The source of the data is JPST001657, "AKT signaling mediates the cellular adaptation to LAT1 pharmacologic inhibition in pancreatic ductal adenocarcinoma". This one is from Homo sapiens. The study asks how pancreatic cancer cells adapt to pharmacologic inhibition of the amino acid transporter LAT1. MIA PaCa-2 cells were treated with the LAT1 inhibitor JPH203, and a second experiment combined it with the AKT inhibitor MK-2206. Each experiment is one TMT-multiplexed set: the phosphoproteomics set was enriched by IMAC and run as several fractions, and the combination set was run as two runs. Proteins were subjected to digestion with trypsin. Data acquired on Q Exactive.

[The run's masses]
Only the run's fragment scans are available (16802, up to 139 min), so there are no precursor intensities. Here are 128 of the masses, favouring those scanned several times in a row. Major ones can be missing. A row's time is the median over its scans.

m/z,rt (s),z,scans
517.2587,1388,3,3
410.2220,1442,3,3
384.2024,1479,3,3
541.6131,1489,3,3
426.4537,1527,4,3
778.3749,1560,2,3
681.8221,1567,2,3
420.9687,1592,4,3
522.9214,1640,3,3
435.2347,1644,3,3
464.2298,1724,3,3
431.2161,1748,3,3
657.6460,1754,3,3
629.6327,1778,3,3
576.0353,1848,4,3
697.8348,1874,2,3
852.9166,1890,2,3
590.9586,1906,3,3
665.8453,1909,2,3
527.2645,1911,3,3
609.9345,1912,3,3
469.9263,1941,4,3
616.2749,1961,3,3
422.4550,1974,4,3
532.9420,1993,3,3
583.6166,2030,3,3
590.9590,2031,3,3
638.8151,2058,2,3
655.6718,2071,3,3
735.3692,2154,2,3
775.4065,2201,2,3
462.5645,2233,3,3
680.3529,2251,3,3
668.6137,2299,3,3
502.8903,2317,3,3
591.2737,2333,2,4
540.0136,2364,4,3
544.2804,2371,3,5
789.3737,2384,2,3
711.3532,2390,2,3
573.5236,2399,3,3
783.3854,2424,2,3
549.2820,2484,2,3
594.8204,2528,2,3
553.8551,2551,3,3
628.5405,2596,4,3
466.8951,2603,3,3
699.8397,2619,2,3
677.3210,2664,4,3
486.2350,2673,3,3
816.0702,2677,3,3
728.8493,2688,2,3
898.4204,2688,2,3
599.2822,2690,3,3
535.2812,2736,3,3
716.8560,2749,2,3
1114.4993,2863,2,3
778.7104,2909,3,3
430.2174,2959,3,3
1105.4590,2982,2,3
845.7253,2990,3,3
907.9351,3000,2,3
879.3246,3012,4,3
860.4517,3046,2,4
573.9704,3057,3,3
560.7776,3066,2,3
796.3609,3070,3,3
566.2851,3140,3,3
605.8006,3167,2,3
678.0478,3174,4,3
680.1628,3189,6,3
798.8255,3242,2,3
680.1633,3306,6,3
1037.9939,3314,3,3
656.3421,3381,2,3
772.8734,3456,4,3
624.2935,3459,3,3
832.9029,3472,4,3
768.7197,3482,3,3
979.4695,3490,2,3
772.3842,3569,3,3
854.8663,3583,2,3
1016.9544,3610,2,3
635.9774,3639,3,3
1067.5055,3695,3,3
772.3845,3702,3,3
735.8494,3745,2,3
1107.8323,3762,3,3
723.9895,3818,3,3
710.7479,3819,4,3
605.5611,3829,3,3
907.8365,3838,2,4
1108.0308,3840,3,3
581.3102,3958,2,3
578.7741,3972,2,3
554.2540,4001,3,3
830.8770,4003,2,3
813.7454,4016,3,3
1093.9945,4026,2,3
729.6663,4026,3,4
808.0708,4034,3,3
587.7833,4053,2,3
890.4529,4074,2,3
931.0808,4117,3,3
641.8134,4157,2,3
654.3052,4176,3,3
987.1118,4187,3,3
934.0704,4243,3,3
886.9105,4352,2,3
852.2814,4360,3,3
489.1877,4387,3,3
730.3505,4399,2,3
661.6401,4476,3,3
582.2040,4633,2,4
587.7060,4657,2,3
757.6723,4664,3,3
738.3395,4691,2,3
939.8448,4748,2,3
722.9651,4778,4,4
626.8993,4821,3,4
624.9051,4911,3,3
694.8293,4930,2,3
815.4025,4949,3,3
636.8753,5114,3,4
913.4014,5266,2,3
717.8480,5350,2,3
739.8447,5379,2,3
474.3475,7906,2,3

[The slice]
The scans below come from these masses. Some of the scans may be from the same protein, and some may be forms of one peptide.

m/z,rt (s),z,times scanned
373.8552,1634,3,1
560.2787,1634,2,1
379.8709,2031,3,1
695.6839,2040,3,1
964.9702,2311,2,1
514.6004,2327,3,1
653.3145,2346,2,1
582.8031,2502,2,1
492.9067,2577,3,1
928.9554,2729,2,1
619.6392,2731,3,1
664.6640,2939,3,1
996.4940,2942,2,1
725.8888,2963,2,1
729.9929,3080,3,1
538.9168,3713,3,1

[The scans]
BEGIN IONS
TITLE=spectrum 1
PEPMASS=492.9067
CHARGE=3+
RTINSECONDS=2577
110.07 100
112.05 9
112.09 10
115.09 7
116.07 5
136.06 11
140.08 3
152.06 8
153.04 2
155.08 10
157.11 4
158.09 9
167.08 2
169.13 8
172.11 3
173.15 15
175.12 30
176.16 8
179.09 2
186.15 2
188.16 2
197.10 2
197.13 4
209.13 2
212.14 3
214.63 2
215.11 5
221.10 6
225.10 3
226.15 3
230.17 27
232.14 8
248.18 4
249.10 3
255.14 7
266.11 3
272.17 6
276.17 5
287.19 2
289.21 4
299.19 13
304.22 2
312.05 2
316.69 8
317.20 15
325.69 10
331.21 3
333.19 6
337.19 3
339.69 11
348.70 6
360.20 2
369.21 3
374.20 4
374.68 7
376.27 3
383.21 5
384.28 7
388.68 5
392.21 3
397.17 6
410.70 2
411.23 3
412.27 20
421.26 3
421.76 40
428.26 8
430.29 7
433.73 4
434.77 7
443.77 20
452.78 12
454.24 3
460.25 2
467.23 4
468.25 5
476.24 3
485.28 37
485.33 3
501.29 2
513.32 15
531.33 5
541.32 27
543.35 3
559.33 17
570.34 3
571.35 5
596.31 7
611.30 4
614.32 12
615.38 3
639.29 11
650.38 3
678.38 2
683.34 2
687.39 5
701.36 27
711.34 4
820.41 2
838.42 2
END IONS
Putative peptide: [TMT6plex]-S[Phospho]LEHSEGPVGR - high
What each peak is: {"175.12": "y1", "232.14": "y2", "331.21": "y3", "428.26": "y4", "214.63": "y4(2+)", "485.28": "y5", "614.32": "y6", "701.36": "y7", "838.42": "y8", "397.17": "b1", "639.29": "b3", "388.68": "b4(2+)", "157.11": "y1-H2O", "158.09": "y1-NH3", "215.11": "y2-NH3", "411.23": "y4-NH3", "468.25": "y5-NH3", "596.31": "y6-H2O", "683.34": "y7-H2O", "820.41": "y8-H2O", "410.70": "y8-H2O(2+)", "412.27": "b2-H3PO4", "541.32": "b3-H3PO4", "678.38": "b4-H3PO4", "339.69": "b4-H3PO4(2+)", "383.21": "b5-H3PO4(2+)", "476.24": "b7-H3PO4(2+)", "611.30": "a3", "460.25": "precursor-H3PO4(3+)", "155.08": "int(GP)", "169.13": "int(PV-CO)", "197.10": "int(HS-CO)", "197.13": "int(PV)", "225.10": "int(HS)", "110.07": "immonium H", "112.09": "immonium R-NH3", "230.17": "tag ion"}

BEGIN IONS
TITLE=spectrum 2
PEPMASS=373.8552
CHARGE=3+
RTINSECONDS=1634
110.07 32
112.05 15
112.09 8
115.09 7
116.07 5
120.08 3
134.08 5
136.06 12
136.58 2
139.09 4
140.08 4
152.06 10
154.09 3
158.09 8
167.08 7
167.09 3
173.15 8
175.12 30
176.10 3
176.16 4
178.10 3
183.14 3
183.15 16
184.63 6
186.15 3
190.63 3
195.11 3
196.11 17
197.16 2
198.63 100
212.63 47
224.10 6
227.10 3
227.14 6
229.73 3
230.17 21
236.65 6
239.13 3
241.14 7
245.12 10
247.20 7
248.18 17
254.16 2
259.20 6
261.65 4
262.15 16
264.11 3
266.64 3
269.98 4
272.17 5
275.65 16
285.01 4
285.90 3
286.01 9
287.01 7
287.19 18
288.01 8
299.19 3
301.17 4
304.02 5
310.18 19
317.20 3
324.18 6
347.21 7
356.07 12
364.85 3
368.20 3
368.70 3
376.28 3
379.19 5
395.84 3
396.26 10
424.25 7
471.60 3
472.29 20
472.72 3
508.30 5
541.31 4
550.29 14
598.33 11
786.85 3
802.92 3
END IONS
Putative peptide: [TMT6plex]-GHGS[Phospho]PISR - high
What each peak is: {"175.12": "y1", "262.15": "y2", "472.29": "y4", "236.65": "y4(2+)", "287.19": "b1", "424.25": "b2", "212.63": "b2(2+)", "241.14": "b3(2+)", "158.09": "y1-NH3", "245.12": "y2-NH3", "541.31": "y5-H3PO4", "598.33": "y6-H3PO4", "368.20": "y7-H3PO4(2+)", "550.29": "b4-H3PO4", "275.65": "b4-H3PO4(2+)", "324.18": "b5-H3PO4(2+)", "259.20": "a1", "396.26": "a2", "110.07": "immonium H", "112.09": "immonium R-NH3", "230.17": "tag ion"}

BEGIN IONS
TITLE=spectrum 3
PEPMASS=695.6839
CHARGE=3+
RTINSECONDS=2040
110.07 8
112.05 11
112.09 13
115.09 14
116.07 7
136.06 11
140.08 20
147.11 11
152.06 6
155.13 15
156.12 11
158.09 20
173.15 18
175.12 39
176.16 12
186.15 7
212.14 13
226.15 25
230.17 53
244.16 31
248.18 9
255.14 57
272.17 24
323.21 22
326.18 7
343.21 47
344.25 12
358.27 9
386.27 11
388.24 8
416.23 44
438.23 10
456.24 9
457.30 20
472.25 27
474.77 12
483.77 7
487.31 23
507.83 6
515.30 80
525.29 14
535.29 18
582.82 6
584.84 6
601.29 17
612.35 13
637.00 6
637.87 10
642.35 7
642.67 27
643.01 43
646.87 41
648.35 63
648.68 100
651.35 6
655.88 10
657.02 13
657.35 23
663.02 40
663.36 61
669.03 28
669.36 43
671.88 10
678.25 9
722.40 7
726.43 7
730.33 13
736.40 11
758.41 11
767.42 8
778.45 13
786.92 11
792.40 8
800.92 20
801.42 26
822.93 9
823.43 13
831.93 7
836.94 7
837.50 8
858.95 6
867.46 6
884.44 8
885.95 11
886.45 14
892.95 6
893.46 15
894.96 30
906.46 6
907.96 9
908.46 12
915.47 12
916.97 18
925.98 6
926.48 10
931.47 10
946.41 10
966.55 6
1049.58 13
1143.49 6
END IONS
Putative peptide: [TMT6plex]-RK[TMT6plex]TS[Phospho]QSEEEEAPR - fairly high; [TMT6plex]-RK[TMT6plex]T[Phospho]SQSEEEEAPR - very low
These differ only in where the modification sits.
What each peak is, taking the likeliest candidate: {"175.12": "y1", "272.17": "y2", "343.21": "y3", "472.25": "y4", "601.29": "y5", "730.33": "y6", "946.41": "y8", "386.27": "b1", "158.09": "y1-NH3", "255.14": "y2-NH3", "326.18": "y3-NH3", "1143.49": "y10-H3PO4", "457.30": "b4-H3PO4(2+)", "758.41": "b9-H3PO4(2+)", "822.93": "b10-H3PO4(2+)", "663.02": "precursor-H3PO4(3+)", "112.09": "immonium R-NH3", "230.17": "tag ion", "663.36": "precursor-H3PO4(3+) iso1", "823.43": "b10-H3PO4(2+) iso1"}

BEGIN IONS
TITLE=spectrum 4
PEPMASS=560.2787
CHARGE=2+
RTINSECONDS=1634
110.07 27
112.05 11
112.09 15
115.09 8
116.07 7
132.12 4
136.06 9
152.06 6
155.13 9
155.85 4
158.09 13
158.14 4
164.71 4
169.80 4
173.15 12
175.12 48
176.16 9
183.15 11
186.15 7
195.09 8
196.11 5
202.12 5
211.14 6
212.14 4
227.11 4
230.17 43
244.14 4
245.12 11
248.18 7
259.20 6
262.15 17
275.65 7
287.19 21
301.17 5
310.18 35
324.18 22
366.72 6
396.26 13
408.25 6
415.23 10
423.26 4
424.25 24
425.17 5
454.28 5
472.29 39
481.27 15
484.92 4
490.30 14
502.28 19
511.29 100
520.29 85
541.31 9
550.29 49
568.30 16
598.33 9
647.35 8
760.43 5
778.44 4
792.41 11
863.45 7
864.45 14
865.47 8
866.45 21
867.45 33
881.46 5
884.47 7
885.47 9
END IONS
Same neutral mass as scan 2, in a different charge state and at about the same time. The peaks in common include scan 2's b1, b2, y1, y2 and y4.
Putative peptide: [TMT6plex]-GHGS[Phospho]PISR - high
What each peak is: {"175.12": "y1", "262.15": "y2", "472.29": "y4", "287.19": "b1", "424.25": "b2", "481.27": "b3", "158.09": "y1-NH3", "244.14": "y2-H2O", "245.12": "y2-NH3", "454.28": "y4-H2O", "541.31": "y5-H3PO4", "598.33": "y6-H3PO4", "550.29": "b4-H3PO4", "275.65": "b4-H3PO4(2+)", "647.35": "b5-H3PO4", "324.18": "b5-H3PO4(2+)", "760.43": "b6-H3PO4", "259.20": "a1", "396.26": "a2", "511.29": "precursor-H3PO4(2+)", "183.15": "int(PI-CO)", "195.09": "int(HG)", "211.14": "int(PI)", "110.07": "immonium H", "112.09": "immonium R-NH3", "230.17": "tag ion"}

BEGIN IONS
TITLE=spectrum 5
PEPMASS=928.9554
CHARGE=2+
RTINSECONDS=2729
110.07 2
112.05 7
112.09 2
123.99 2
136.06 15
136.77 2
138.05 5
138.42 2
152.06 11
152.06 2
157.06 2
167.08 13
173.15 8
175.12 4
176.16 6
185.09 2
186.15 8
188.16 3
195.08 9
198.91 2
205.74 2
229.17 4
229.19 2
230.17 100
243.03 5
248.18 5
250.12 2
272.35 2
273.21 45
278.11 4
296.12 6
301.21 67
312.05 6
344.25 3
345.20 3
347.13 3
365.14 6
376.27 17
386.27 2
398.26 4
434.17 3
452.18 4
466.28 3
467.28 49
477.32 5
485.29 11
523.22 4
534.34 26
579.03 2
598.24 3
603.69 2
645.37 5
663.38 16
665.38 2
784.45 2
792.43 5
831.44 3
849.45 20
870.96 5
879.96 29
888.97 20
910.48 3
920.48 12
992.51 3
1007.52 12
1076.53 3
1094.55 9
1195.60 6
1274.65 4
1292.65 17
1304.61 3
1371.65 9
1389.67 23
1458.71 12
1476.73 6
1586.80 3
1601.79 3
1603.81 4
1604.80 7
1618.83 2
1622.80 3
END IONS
Putative peptide: [TMT6plex]-APS[Phospho]PTSSAGEEGTK[TMT6plex] - high
What each peak is: {"376.27": "y1", "477.32": "y2", "534.34": "y3", "663.38": "y4", "792.43": "y5", "849.45": "y6", "920.48": "y7", "1007.52": "y8", "1094.55": "y9", "1195.60": "y10", "1292.65": "y11", "301.21": "b1", "398.26": "b2", "645.37": "y4-H2O", "831.44": "y6-H2O", "1076.53": "y9-H2O", "1274.65": "y11-H2O", "1458.71": "y13-H3PO4", "467.28": "b3-H3PO4", "665.38": "b5-H3PO4", "910.48": "b8-H3PO4", "273.21": "a1", "879.96": "precursor-H3PO4(2+)", "230.17": "tag ion"}

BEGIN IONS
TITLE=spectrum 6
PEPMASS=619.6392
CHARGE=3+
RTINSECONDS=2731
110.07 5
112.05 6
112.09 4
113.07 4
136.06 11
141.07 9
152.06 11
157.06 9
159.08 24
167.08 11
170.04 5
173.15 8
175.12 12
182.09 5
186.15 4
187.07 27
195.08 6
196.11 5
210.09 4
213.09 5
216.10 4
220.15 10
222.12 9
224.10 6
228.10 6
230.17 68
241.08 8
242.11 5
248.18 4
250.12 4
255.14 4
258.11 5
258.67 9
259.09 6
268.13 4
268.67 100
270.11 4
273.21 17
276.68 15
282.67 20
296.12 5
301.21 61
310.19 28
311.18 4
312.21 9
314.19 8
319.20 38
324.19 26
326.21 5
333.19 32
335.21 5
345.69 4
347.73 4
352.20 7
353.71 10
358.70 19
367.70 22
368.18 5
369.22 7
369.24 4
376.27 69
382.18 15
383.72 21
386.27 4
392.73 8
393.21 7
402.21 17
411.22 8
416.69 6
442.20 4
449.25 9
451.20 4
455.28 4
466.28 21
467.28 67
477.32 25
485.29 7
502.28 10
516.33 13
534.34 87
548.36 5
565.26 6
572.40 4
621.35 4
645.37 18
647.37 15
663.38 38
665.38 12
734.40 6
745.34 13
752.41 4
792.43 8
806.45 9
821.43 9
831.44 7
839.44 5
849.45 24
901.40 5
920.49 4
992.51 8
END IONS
The same neutral mass as scan 5, at another charge and at about the same time. Shared peaks include scan 5's b1, y1, y2, y3, y4, y5, y6 and y7.
Putative peptide: [TMT6plex]-APS[Phospho]PTSSAGEEGTK[TMT6plex] - high
What each peak is: {"376.27": "y1", "477.32": "y2", "534.34": "y3", "663.38": "y4", "792.43": "y5", "849.45": "y6", "920.49": "y7", "301.21": "b1", "565.26": "b3", "516.33": "y3-H2O", "258.67": "y3-H2O(2+)", "645.37": "y4-H2O", "831.44": "y6-H2O", "467.28": "b3-H3PO4", "665.38": "b5-H3PO4", "745.34": "b5-H2O", "752.41": "b6-H3PO4", "839.44": "b7-H3PO4", "273.21": "a1", "216.10": "int(SAG)", "258.11": "int(AGE)", "230.17": "tag ion"}

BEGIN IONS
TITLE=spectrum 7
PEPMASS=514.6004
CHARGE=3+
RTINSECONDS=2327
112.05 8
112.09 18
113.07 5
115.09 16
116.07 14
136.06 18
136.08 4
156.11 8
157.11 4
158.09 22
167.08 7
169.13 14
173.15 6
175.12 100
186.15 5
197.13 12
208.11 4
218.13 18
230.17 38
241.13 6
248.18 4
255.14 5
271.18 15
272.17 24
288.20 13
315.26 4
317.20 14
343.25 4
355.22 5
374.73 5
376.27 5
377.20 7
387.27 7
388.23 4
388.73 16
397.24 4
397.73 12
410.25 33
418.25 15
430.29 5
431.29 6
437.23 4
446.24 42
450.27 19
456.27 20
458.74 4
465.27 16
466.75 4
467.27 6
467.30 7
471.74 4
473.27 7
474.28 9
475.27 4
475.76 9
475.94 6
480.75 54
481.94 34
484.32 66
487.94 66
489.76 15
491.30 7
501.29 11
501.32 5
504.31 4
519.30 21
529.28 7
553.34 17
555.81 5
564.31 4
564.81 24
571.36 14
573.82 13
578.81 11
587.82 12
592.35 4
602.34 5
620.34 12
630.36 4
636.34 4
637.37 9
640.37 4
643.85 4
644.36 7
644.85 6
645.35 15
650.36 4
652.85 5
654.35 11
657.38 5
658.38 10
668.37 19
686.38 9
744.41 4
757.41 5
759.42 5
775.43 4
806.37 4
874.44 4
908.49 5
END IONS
Putative peptide: [TMT6plex]-STTTRDS[Phospho]PVLR - high
What each peak is: {"175.12": "y1", "288.20": "y2", "387.27": "y3", "484.32": "y4", "317.20": "b1", "418.25": "b2", "519.30": "b3", "620.34": "b4", "388.73": "b5(2+)", "446.24": "b6(2+)", "157.11": "y1-H2O", "158.09": "y1-NH3", "271.18": "y2-NH3", "467.30": "y4-NH3", "553.34": "y5-H3PO4", "668.37": "y6-H3PO4", "564.31": "y10-H3PO4(2+)", "501.29": "b3-H2O", "602.34": "b4-H2O", "759.42": "b5-NH3", "874.44": "b6-NH3", "437.23": "b6-H2O(2+)", "480.75": "b7-H3PO4(2+)", "529.28": "b8-H3PO4(2+)", "578.81": "b9-H3PO4(2+)", "491.30": "a3", "592.35": "a4", "481.94": "precursor-H3PO4(3+)", "169.13": "int(PV-CO)", "197.13": "int(PV)", "112.09": "immonium R-NH3", "230.17": "tag ion"}

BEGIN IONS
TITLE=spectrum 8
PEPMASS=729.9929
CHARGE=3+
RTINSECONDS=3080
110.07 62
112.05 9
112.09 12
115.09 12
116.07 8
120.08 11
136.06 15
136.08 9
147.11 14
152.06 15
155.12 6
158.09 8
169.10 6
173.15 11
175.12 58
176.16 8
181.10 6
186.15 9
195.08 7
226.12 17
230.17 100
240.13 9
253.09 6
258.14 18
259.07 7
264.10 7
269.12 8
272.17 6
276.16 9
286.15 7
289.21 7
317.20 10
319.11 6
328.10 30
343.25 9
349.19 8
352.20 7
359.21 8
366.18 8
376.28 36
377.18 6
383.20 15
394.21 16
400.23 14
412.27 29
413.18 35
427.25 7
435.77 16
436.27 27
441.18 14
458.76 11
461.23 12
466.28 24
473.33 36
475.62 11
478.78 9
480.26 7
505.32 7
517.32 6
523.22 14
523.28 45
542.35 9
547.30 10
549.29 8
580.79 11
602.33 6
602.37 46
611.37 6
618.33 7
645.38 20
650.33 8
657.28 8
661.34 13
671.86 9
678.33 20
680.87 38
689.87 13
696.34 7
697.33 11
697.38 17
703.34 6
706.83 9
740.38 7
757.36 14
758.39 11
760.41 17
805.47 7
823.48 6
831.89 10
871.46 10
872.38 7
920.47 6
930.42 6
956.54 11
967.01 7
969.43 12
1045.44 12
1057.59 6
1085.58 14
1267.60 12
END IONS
Putative peptide: [TMT6plex]-SYS[Phospho]EHDDERVNFPQR - high
What each peak is: {"175.12": "y1", "400.23": "y3", "547.30": "y4", "661.34": "y5", "760.41": "y6", "458.76": "y7(2+)", "523.28": "y8(2+)", "580.79": "y9(2+)", "706.83": "y11(2+)", "317.20": "b1", "480.26": "b2", "158.09": "y1-NH3", "286.15": "y2-NH3", "383.20": "y3-NH3", "549.29": "b3-H3PO4", "678.33": "b4-H3PO4", "930.42": "b6-H3PO4", "1045.44": "b7-H3PO4", "523.22": "b7-H3PO4(2+)", "289.21": "a1", "697.33": "precursor-H3PO4(3+)", "110.07": "immonium H", "112.09": "immonium R-NH3", "120.08": "immonium F", "136.08": "immonium Y", "230.17": "tag ion"}

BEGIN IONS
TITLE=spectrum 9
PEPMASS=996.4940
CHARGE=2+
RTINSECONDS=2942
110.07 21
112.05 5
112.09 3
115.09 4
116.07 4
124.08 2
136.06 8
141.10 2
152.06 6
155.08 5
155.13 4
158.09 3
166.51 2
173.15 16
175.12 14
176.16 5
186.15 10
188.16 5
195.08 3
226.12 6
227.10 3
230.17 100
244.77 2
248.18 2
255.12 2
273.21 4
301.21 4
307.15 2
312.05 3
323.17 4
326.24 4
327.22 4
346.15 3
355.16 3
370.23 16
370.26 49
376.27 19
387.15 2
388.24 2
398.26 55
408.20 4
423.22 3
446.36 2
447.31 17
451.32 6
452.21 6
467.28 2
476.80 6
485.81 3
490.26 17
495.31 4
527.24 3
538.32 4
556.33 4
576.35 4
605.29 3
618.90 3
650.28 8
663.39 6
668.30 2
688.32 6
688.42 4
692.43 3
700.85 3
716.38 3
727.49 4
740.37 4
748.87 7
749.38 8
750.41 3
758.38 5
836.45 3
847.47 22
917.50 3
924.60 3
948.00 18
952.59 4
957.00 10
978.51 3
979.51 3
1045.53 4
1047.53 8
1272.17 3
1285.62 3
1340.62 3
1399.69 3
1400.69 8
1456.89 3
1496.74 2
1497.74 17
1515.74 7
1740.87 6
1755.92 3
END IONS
Putative peptide: [TMT6plex]-PAPPQEES[Phospho]PSSEAK[TMT6plex] - high
What each peak is: {"376.27": "y1", "447.31": "y2", "576.35": "y3", "663.39": "y4", "750.41": "y5", "847.47": "y6", "327.22": "b1", "398.26": "b2", "495.31": "b3", "978.51": "b7", "1045.53": "y8-H3PO4", "1399.69": "y11-H3PO4", "1496.74": "y12-H3PO4", "748.87": "y12-H3PO4(2+)", "1047.53": "b8-H3PO4", "370.26": "a2", "323.17": "int(PPQ)", "355.16": "int(PQE)", "452.21": "int(PPQE)", "230.17": "tag ion", "749.38": "y12-H3PO4(2+) iso1", "979.51": "b7 iso1"}

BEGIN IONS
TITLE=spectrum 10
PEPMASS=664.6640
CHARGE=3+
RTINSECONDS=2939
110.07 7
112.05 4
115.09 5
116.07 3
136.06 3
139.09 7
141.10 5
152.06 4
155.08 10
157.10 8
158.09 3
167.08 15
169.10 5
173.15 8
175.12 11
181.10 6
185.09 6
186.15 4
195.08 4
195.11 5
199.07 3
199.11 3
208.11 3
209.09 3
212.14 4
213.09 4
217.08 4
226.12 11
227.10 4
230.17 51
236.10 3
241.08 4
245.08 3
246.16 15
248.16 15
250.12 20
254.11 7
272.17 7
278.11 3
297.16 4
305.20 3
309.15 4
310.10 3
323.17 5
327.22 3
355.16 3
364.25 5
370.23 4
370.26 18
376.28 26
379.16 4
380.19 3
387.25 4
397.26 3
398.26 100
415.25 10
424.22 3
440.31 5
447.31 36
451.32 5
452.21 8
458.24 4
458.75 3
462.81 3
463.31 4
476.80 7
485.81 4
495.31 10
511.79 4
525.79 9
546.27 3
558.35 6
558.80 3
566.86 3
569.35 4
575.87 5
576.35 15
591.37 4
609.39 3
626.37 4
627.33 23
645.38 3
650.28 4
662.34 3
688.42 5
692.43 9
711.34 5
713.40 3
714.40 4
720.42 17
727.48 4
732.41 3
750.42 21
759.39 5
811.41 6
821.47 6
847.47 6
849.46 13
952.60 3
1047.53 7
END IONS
The same neutral mass as scan 9, at another charge and at about the same time. Recurring here: that scan's b1, b2, b3, y1, y2, y3, y5 and y6.
Putative peptide: [TMT6plex]-PAPPQEES[Phospho]PSSEAK[TMT6plex] - high
What each peak is: {"376.28": "y1", "447.31": "y2", "576.35": "y3", "750.42": "y5", "847.47": "y6", "327.22": "b1", "398.26": "b2", "495.31": "b3", "720.42": "b5", "849.46": "b6", "558.35": "y3-H2O", "645.38": "y4-H2O", "732.41": "y5-H2O", "458.75": "y7-H3PO4(2+)", "1047.53": "b8-H3PO4", "370.26": "a2", "692.43": "a5", "821.47": "a6", "323.17": "int(PPQ)", "355.16": "int(PQE)", "452.21": "int(PPQE)", "230.17": "tag ion"}

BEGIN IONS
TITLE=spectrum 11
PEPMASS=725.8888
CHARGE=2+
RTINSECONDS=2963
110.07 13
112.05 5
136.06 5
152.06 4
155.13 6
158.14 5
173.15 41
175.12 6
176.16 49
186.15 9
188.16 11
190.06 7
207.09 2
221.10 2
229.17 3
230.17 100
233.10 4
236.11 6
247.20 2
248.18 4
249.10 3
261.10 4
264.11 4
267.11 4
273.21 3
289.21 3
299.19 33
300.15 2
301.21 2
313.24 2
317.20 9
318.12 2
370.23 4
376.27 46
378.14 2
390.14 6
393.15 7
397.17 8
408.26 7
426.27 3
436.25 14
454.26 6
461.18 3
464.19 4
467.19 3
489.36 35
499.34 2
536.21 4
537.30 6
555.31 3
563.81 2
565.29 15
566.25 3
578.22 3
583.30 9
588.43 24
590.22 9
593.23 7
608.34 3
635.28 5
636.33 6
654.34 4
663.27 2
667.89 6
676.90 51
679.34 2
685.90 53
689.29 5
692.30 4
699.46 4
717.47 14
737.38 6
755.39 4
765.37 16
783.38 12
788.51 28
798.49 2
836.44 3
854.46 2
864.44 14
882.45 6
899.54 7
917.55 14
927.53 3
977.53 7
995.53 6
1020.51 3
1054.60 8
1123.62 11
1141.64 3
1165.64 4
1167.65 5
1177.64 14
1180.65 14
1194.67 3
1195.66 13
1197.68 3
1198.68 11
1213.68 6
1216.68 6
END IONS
Putative peptide: [TMT6plex]-S[Phospho]HEAEVLK[TMT6plex] - high
What each peak is: {"376.27": "y1", "489.36": "y2", "588.43": "y3", "717.47": "y4", "788.51": "y5", "917.55": "y6", "1054.60": "y7", "397.17": "b1", "663.27": "b3", "699.46": "y4-H2O", "899.54": "y6-H2O", "436.25": "b2-H3PO4", "565.29": "b3-H3PO4", "636.33": "b4-H3PO4", "765.37": "b5-H3PO4", "864.44": "b6-H3PO4", "977.53": "b7-H3PO4", "635.28": "a3", "676.90": "precursor-H3PO4(2+)", "300.15": "int(AEV)", "467.19": "int(HEAE)", "110.07": "immonium H", "230.17": "tag ion"}

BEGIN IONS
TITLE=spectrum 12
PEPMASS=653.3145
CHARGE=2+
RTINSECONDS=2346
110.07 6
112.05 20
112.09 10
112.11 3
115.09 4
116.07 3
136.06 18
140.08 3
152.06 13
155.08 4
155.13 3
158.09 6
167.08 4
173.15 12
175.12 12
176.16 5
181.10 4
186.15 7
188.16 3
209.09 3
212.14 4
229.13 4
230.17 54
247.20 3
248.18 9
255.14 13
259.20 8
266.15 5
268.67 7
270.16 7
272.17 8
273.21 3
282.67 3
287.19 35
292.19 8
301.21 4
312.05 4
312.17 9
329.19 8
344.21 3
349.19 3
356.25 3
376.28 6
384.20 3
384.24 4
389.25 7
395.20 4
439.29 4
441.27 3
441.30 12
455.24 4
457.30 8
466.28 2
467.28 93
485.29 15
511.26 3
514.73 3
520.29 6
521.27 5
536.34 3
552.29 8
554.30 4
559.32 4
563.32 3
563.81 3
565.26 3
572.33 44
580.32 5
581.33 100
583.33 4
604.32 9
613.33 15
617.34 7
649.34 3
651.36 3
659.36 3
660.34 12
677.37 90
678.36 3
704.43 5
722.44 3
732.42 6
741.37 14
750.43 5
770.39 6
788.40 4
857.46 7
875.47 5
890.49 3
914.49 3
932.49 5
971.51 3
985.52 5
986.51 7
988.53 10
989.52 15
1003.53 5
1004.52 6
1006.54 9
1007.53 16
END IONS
Putative peptide: [TMT6plex]-GPT[Phospho]PPAM[Oxidation]GPR - high
What each peak is: {"175.12": "y1", "272.17": "y2", "329.19": "y3", "741.37": "y7", "287.19": "b1", "384.24": "b2", "565.26": "b3", "158.09": "y1-NH3", "255.14": "y2-NH3", "312.17": "y3-NH3", "580.32": "y6-CH4SO", "677.37": "y7-CH4SO", "467.28": "b3-H3PO4", "732.42": "b6-H3PO4", "259.20": "a1", "356.25": "a2", "604.32": "precursor-H3PO4(2+)", "266.15": "int(PPA)", "112.09": "immonium R-NH3", "230.17": "tag ion"}

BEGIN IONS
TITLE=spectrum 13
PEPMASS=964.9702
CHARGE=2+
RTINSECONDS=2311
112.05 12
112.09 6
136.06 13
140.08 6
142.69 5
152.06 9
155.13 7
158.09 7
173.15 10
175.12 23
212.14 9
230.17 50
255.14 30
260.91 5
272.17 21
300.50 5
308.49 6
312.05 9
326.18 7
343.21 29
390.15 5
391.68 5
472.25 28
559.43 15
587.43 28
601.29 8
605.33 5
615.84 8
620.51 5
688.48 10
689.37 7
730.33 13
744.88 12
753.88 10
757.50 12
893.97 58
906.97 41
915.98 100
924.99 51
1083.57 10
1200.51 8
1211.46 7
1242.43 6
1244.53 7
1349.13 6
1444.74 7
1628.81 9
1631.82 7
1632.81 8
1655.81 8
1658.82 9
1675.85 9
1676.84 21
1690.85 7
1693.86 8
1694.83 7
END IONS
Compared with scan 3, this peptide measures about 156.10 Da lighter. The peaks in common include scan 3's y1, y2, y3, y4, y5 and y6.
Putative peptide: [TMT6plex]-K[TMT6plex]TS[Phospho]QSEEEEAPR - low; [TMT6plex]-K[TMT6plex]TSQS[Phospho]EEEEAPR - low
These differ only in where the modification sits.
What each peak is, taking the likeliest candidate: {"175.12": "y1", "272.17": "y2", "343.21": "y3", "472.25": "y4", "601.29": "y5", "730.33": "y6", "587.43": "b1", "688.48": "b2", "158.09": "y1-NH3", "255.14": "y2-NH3", "326.18": "y3-NH3", "1244.53": "y11-H3PO4", "757.50": "b3-H3PO4", "615.84": "b7-H3PO4(2+)", "744.88": "b9-H3PO4(2+)", "559.43": "a1", "915.98": "precursor-H3PO4(2+)", "112.09": "immonium R-NH3", "230.17": "tag ion"}

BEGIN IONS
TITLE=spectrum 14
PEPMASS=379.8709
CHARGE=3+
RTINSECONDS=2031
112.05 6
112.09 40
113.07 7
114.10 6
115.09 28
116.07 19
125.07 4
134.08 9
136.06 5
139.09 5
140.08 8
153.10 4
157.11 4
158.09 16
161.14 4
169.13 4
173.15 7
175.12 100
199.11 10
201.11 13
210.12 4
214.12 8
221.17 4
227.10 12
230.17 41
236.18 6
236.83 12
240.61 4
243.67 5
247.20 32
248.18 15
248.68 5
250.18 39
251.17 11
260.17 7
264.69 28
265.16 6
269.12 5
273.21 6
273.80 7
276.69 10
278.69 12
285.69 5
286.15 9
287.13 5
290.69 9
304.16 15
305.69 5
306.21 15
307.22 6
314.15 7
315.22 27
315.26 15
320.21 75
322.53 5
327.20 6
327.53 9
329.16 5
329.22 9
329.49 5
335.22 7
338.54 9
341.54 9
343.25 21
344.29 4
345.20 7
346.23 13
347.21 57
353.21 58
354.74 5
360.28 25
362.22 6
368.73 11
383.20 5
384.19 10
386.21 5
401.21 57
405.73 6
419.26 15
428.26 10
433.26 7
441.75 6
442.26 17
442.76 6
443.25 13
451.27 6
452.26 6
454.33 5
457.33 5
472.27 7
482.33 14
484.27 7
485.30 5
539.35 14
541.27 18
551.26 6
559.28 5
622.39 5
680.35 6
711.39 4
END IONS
Putative peptide: [TMT6plex]-LRGT[Phospho]PER - high
What each peak is: {"175.12": "y1", "304.16": "y2", "401.21": "y3", "201.11": "y3(2+)", "343.25": "b1", "250.18": "b2(2+)", "278.69": "b3(2+)", "157.11": "y1-H2O", "158.09": "y1-NH3", "286.15": "y2-H2O", "287.13": "y2-NH3", "383.20": "y3-H2O", "384.19": "y3-NH3", "541.27": "y5-H3PO4", "482.33": "b2-NH3", "539.35": "b3-NH3", "320.21": "b4-H3PO4(2+)", "368.73": "b5-H3PO4(2+)", "433.26": "b6-H3PO4(2+)", "315.26": "a1", "347.21": "precursor-H3PO4(3+)", "112.09": "immonium R-NH3", "230.17": "tag ion"}

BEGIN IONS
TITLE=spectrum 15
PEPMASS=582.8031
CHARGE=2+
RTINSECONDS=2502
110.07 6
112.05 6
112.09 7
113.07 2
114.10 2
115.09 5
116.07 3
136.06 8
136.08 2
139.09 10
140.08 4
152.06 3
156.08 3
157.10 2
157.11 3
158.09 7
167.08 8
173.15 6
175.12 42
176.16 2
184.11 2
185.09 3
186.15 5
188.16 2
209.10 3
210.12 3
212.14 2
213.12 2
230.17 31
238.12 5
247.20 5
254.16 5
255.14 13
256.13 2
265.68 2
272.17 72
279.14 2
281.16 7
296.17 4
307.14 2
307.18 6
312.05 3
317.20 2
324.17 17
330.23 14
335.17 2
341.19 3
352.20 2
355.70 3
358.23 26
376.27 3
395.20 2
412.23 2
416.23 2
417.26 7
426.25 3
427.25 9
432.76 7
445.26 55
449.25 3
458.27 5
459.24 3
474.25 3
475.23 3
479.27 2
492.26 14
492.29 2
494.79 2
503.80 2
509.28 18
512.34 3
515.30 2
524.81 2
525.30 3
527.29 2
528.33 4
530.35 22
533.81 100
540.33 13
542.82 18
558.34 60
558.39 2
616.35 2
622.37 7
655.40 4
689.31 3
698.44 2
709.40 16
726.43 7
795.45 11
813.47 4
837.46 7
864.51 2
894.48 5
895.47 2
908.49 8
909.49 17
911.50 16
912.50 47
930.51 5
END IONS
Putative peptide: [TMT6plex]-QSLPAS[Phospho]PR - high
What each peak is: {"175.12": "y1", "272.17": "y2", "358.23": "b1", "445.26": "b2", "558.34": "b3", "655.40": "b4", "726.43": "b5", "157.11": "y1-H2O", "158.09": "y1-NH3", "254.16": "y2-H2O", "255.14": "y2-NH3", "341.19": "y3-H3PO4", "412.23": "y4-H3PO4", "509.28": "y5-H3PO4", "622.37": "y6-H3PO4", "427.25": "b2-H2O", "540.33": "b3-H2O", "795.45": "b6-H3PO4", "330.23": "a1", "417.26": "a2", "530.35": "a3", "698.44": "a5", "533.81": "precursor-H3PO4(2+)", "112.09": "immonium R-NH3", "230.17": "tag ion"}

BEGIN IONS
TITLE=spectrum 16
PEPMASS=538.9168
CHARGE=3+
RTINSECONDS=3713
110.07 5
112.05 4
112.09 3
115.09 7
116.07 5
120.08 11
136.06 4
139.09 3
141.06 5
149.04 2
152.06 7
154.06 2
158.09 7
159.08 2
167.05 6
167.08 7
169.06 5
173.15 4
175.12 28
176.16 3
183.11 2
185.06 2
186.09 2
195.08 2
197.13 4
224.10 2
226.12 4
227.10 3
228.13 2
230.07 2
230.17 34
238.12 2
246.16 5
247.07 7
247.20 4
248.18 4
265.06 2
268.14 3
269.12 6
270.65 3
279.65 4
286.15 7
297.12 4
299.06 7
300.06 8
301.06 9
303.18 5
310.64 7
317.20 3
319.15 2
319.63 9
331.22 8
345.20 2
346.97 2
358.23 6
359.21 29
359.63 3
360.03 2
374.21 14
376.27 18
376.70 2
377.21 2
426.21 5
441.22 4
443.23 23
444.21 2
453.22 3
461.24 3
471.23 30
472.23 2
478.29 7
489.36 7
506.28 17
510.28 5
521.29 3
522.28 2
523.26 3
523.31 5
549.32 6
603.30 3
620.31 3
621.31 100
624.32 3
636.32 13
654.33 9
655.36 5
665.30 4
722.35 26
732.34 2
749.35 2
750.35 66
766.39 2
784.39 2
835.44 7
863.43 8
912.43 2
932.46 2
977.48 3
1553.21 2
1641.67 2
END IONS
Putative peptide: [TMT6plex]-EFDELNPS[Phospho]AQR - high
What each peak is: {"175.12": "y1", "303.18": "y2", "374.21": "y3", "319.63": "y5(2+)", "359.21": "b1", "506.28": "b2", "621.31": "b3", "750.35": "b4", "863.43": "b5", "977.48": "b6", "158.09": "y1-NH3", "286.15": "y2-NH3", "443.23": "y4-H3PO4", "270.65": "y5-H3PO4(2+)", "654.33": "y6-H3PO4", "603.30": "b3-H2O", "732.34": "b4-H2O", "331.22": "a1", "478.29": "a2", "722.35": "a4", "835.44": "a5", "228.13": "int(LN)", "265.06": "int(PS[Phospho])", "112.09": "immonium R-NH3", "120.08": "immonium F", "230.17": "tag ion"}

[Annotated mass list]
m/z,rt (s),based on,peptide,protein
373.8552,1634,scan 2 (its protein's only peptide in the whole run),[TMT6plex]-GHGS[Phospho]PISR,ZNF391 (rests on one peptide)
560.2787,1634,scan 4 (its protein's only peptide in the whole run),[TMT6plex]-GHGS[Phospho]PISR,ZNF391 (rests on one peptide)
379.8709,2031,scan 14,[TMT6plex]-LRGT[Phospho]PER,MICAL3
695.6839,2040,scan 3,[TMT6plex]-RK[TMT6plex]TS[Phospho]QSEEEEAPR (site uncertain),MICAL3
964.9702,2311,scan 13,[TMT6plex]-K[TMT6plex]TS[Phospho]QSEEEEAPR (site uncertain),MICAL3
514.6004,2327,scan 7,[TMT6plex]-STTTRDS[Phospho]PVLR,MTCL2
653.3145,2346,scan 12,[TMT6plex]-GPT[Phospho]PPAM[Oxidation]GPR,MAP7D1
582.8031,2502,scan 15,[TMT6plex]-QSLPAS[Phospho]PR,MAP7D1
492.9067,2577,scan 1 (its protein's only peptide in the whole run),[TMT6plex]-S[Phospho]LEHSEGPVGR,SLC38A10 (rests on one peptide)
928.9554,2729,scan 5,[TMT6plex]-APS[Phospho]PTSSAGEEGTK[TMT6plex],MTCL2
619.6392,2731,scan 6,[TMT6plex]-APS[Phospho]PTSSAGEEGTK[TMT6plex],MTCL2
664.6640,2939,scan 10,[TMT6plex]-PAPPQEES[Phospho]PSSEAK[TMT6plex],MAP7D1
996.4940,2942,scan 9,[TMT6plex]-PAPPQEES[Phospho]PSSEAK[TMT6plex],MAP7D1
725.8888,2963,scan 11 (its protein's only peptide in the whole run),[TMT6plex]-S[Phospho]HEAEVLK[TMT6plex],STMN1 (rests on one peptide)
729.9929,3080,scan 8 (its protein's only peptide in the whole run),[TMT6plex]-SYS[Phospho]EHDDERVNFPQR,NXF1 (rests on one peptide)
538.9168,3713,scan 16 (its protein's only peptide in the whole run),[TMT6plex]-EFDELNPS[Phospho]AQR,ATP2A2 (rests on one peptide)

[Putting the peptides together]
- Scans 3, 13 and 14: 3 peptides of [F-actin]-monooxygenase MICAL3 (MICAL3, Q7RTP6). These scans cover residues 682-694 and 884-890 of its 2002 residues.
- Scans 5, 6 and 7: 2 peptides of Microtubule cross-linking factor 2 (MTCL2, O94964). These scans cover residues 1476-1486 and 1539-1552 of its 1661 residues.
- Scans 9, 10, 12 and 15: 3 peptides of MAP7 domain-containing protein 1 (MAP7D1, Q3KQU3). These scans cover residues 79-92, 95-104 and 441-448 of its 841 residues.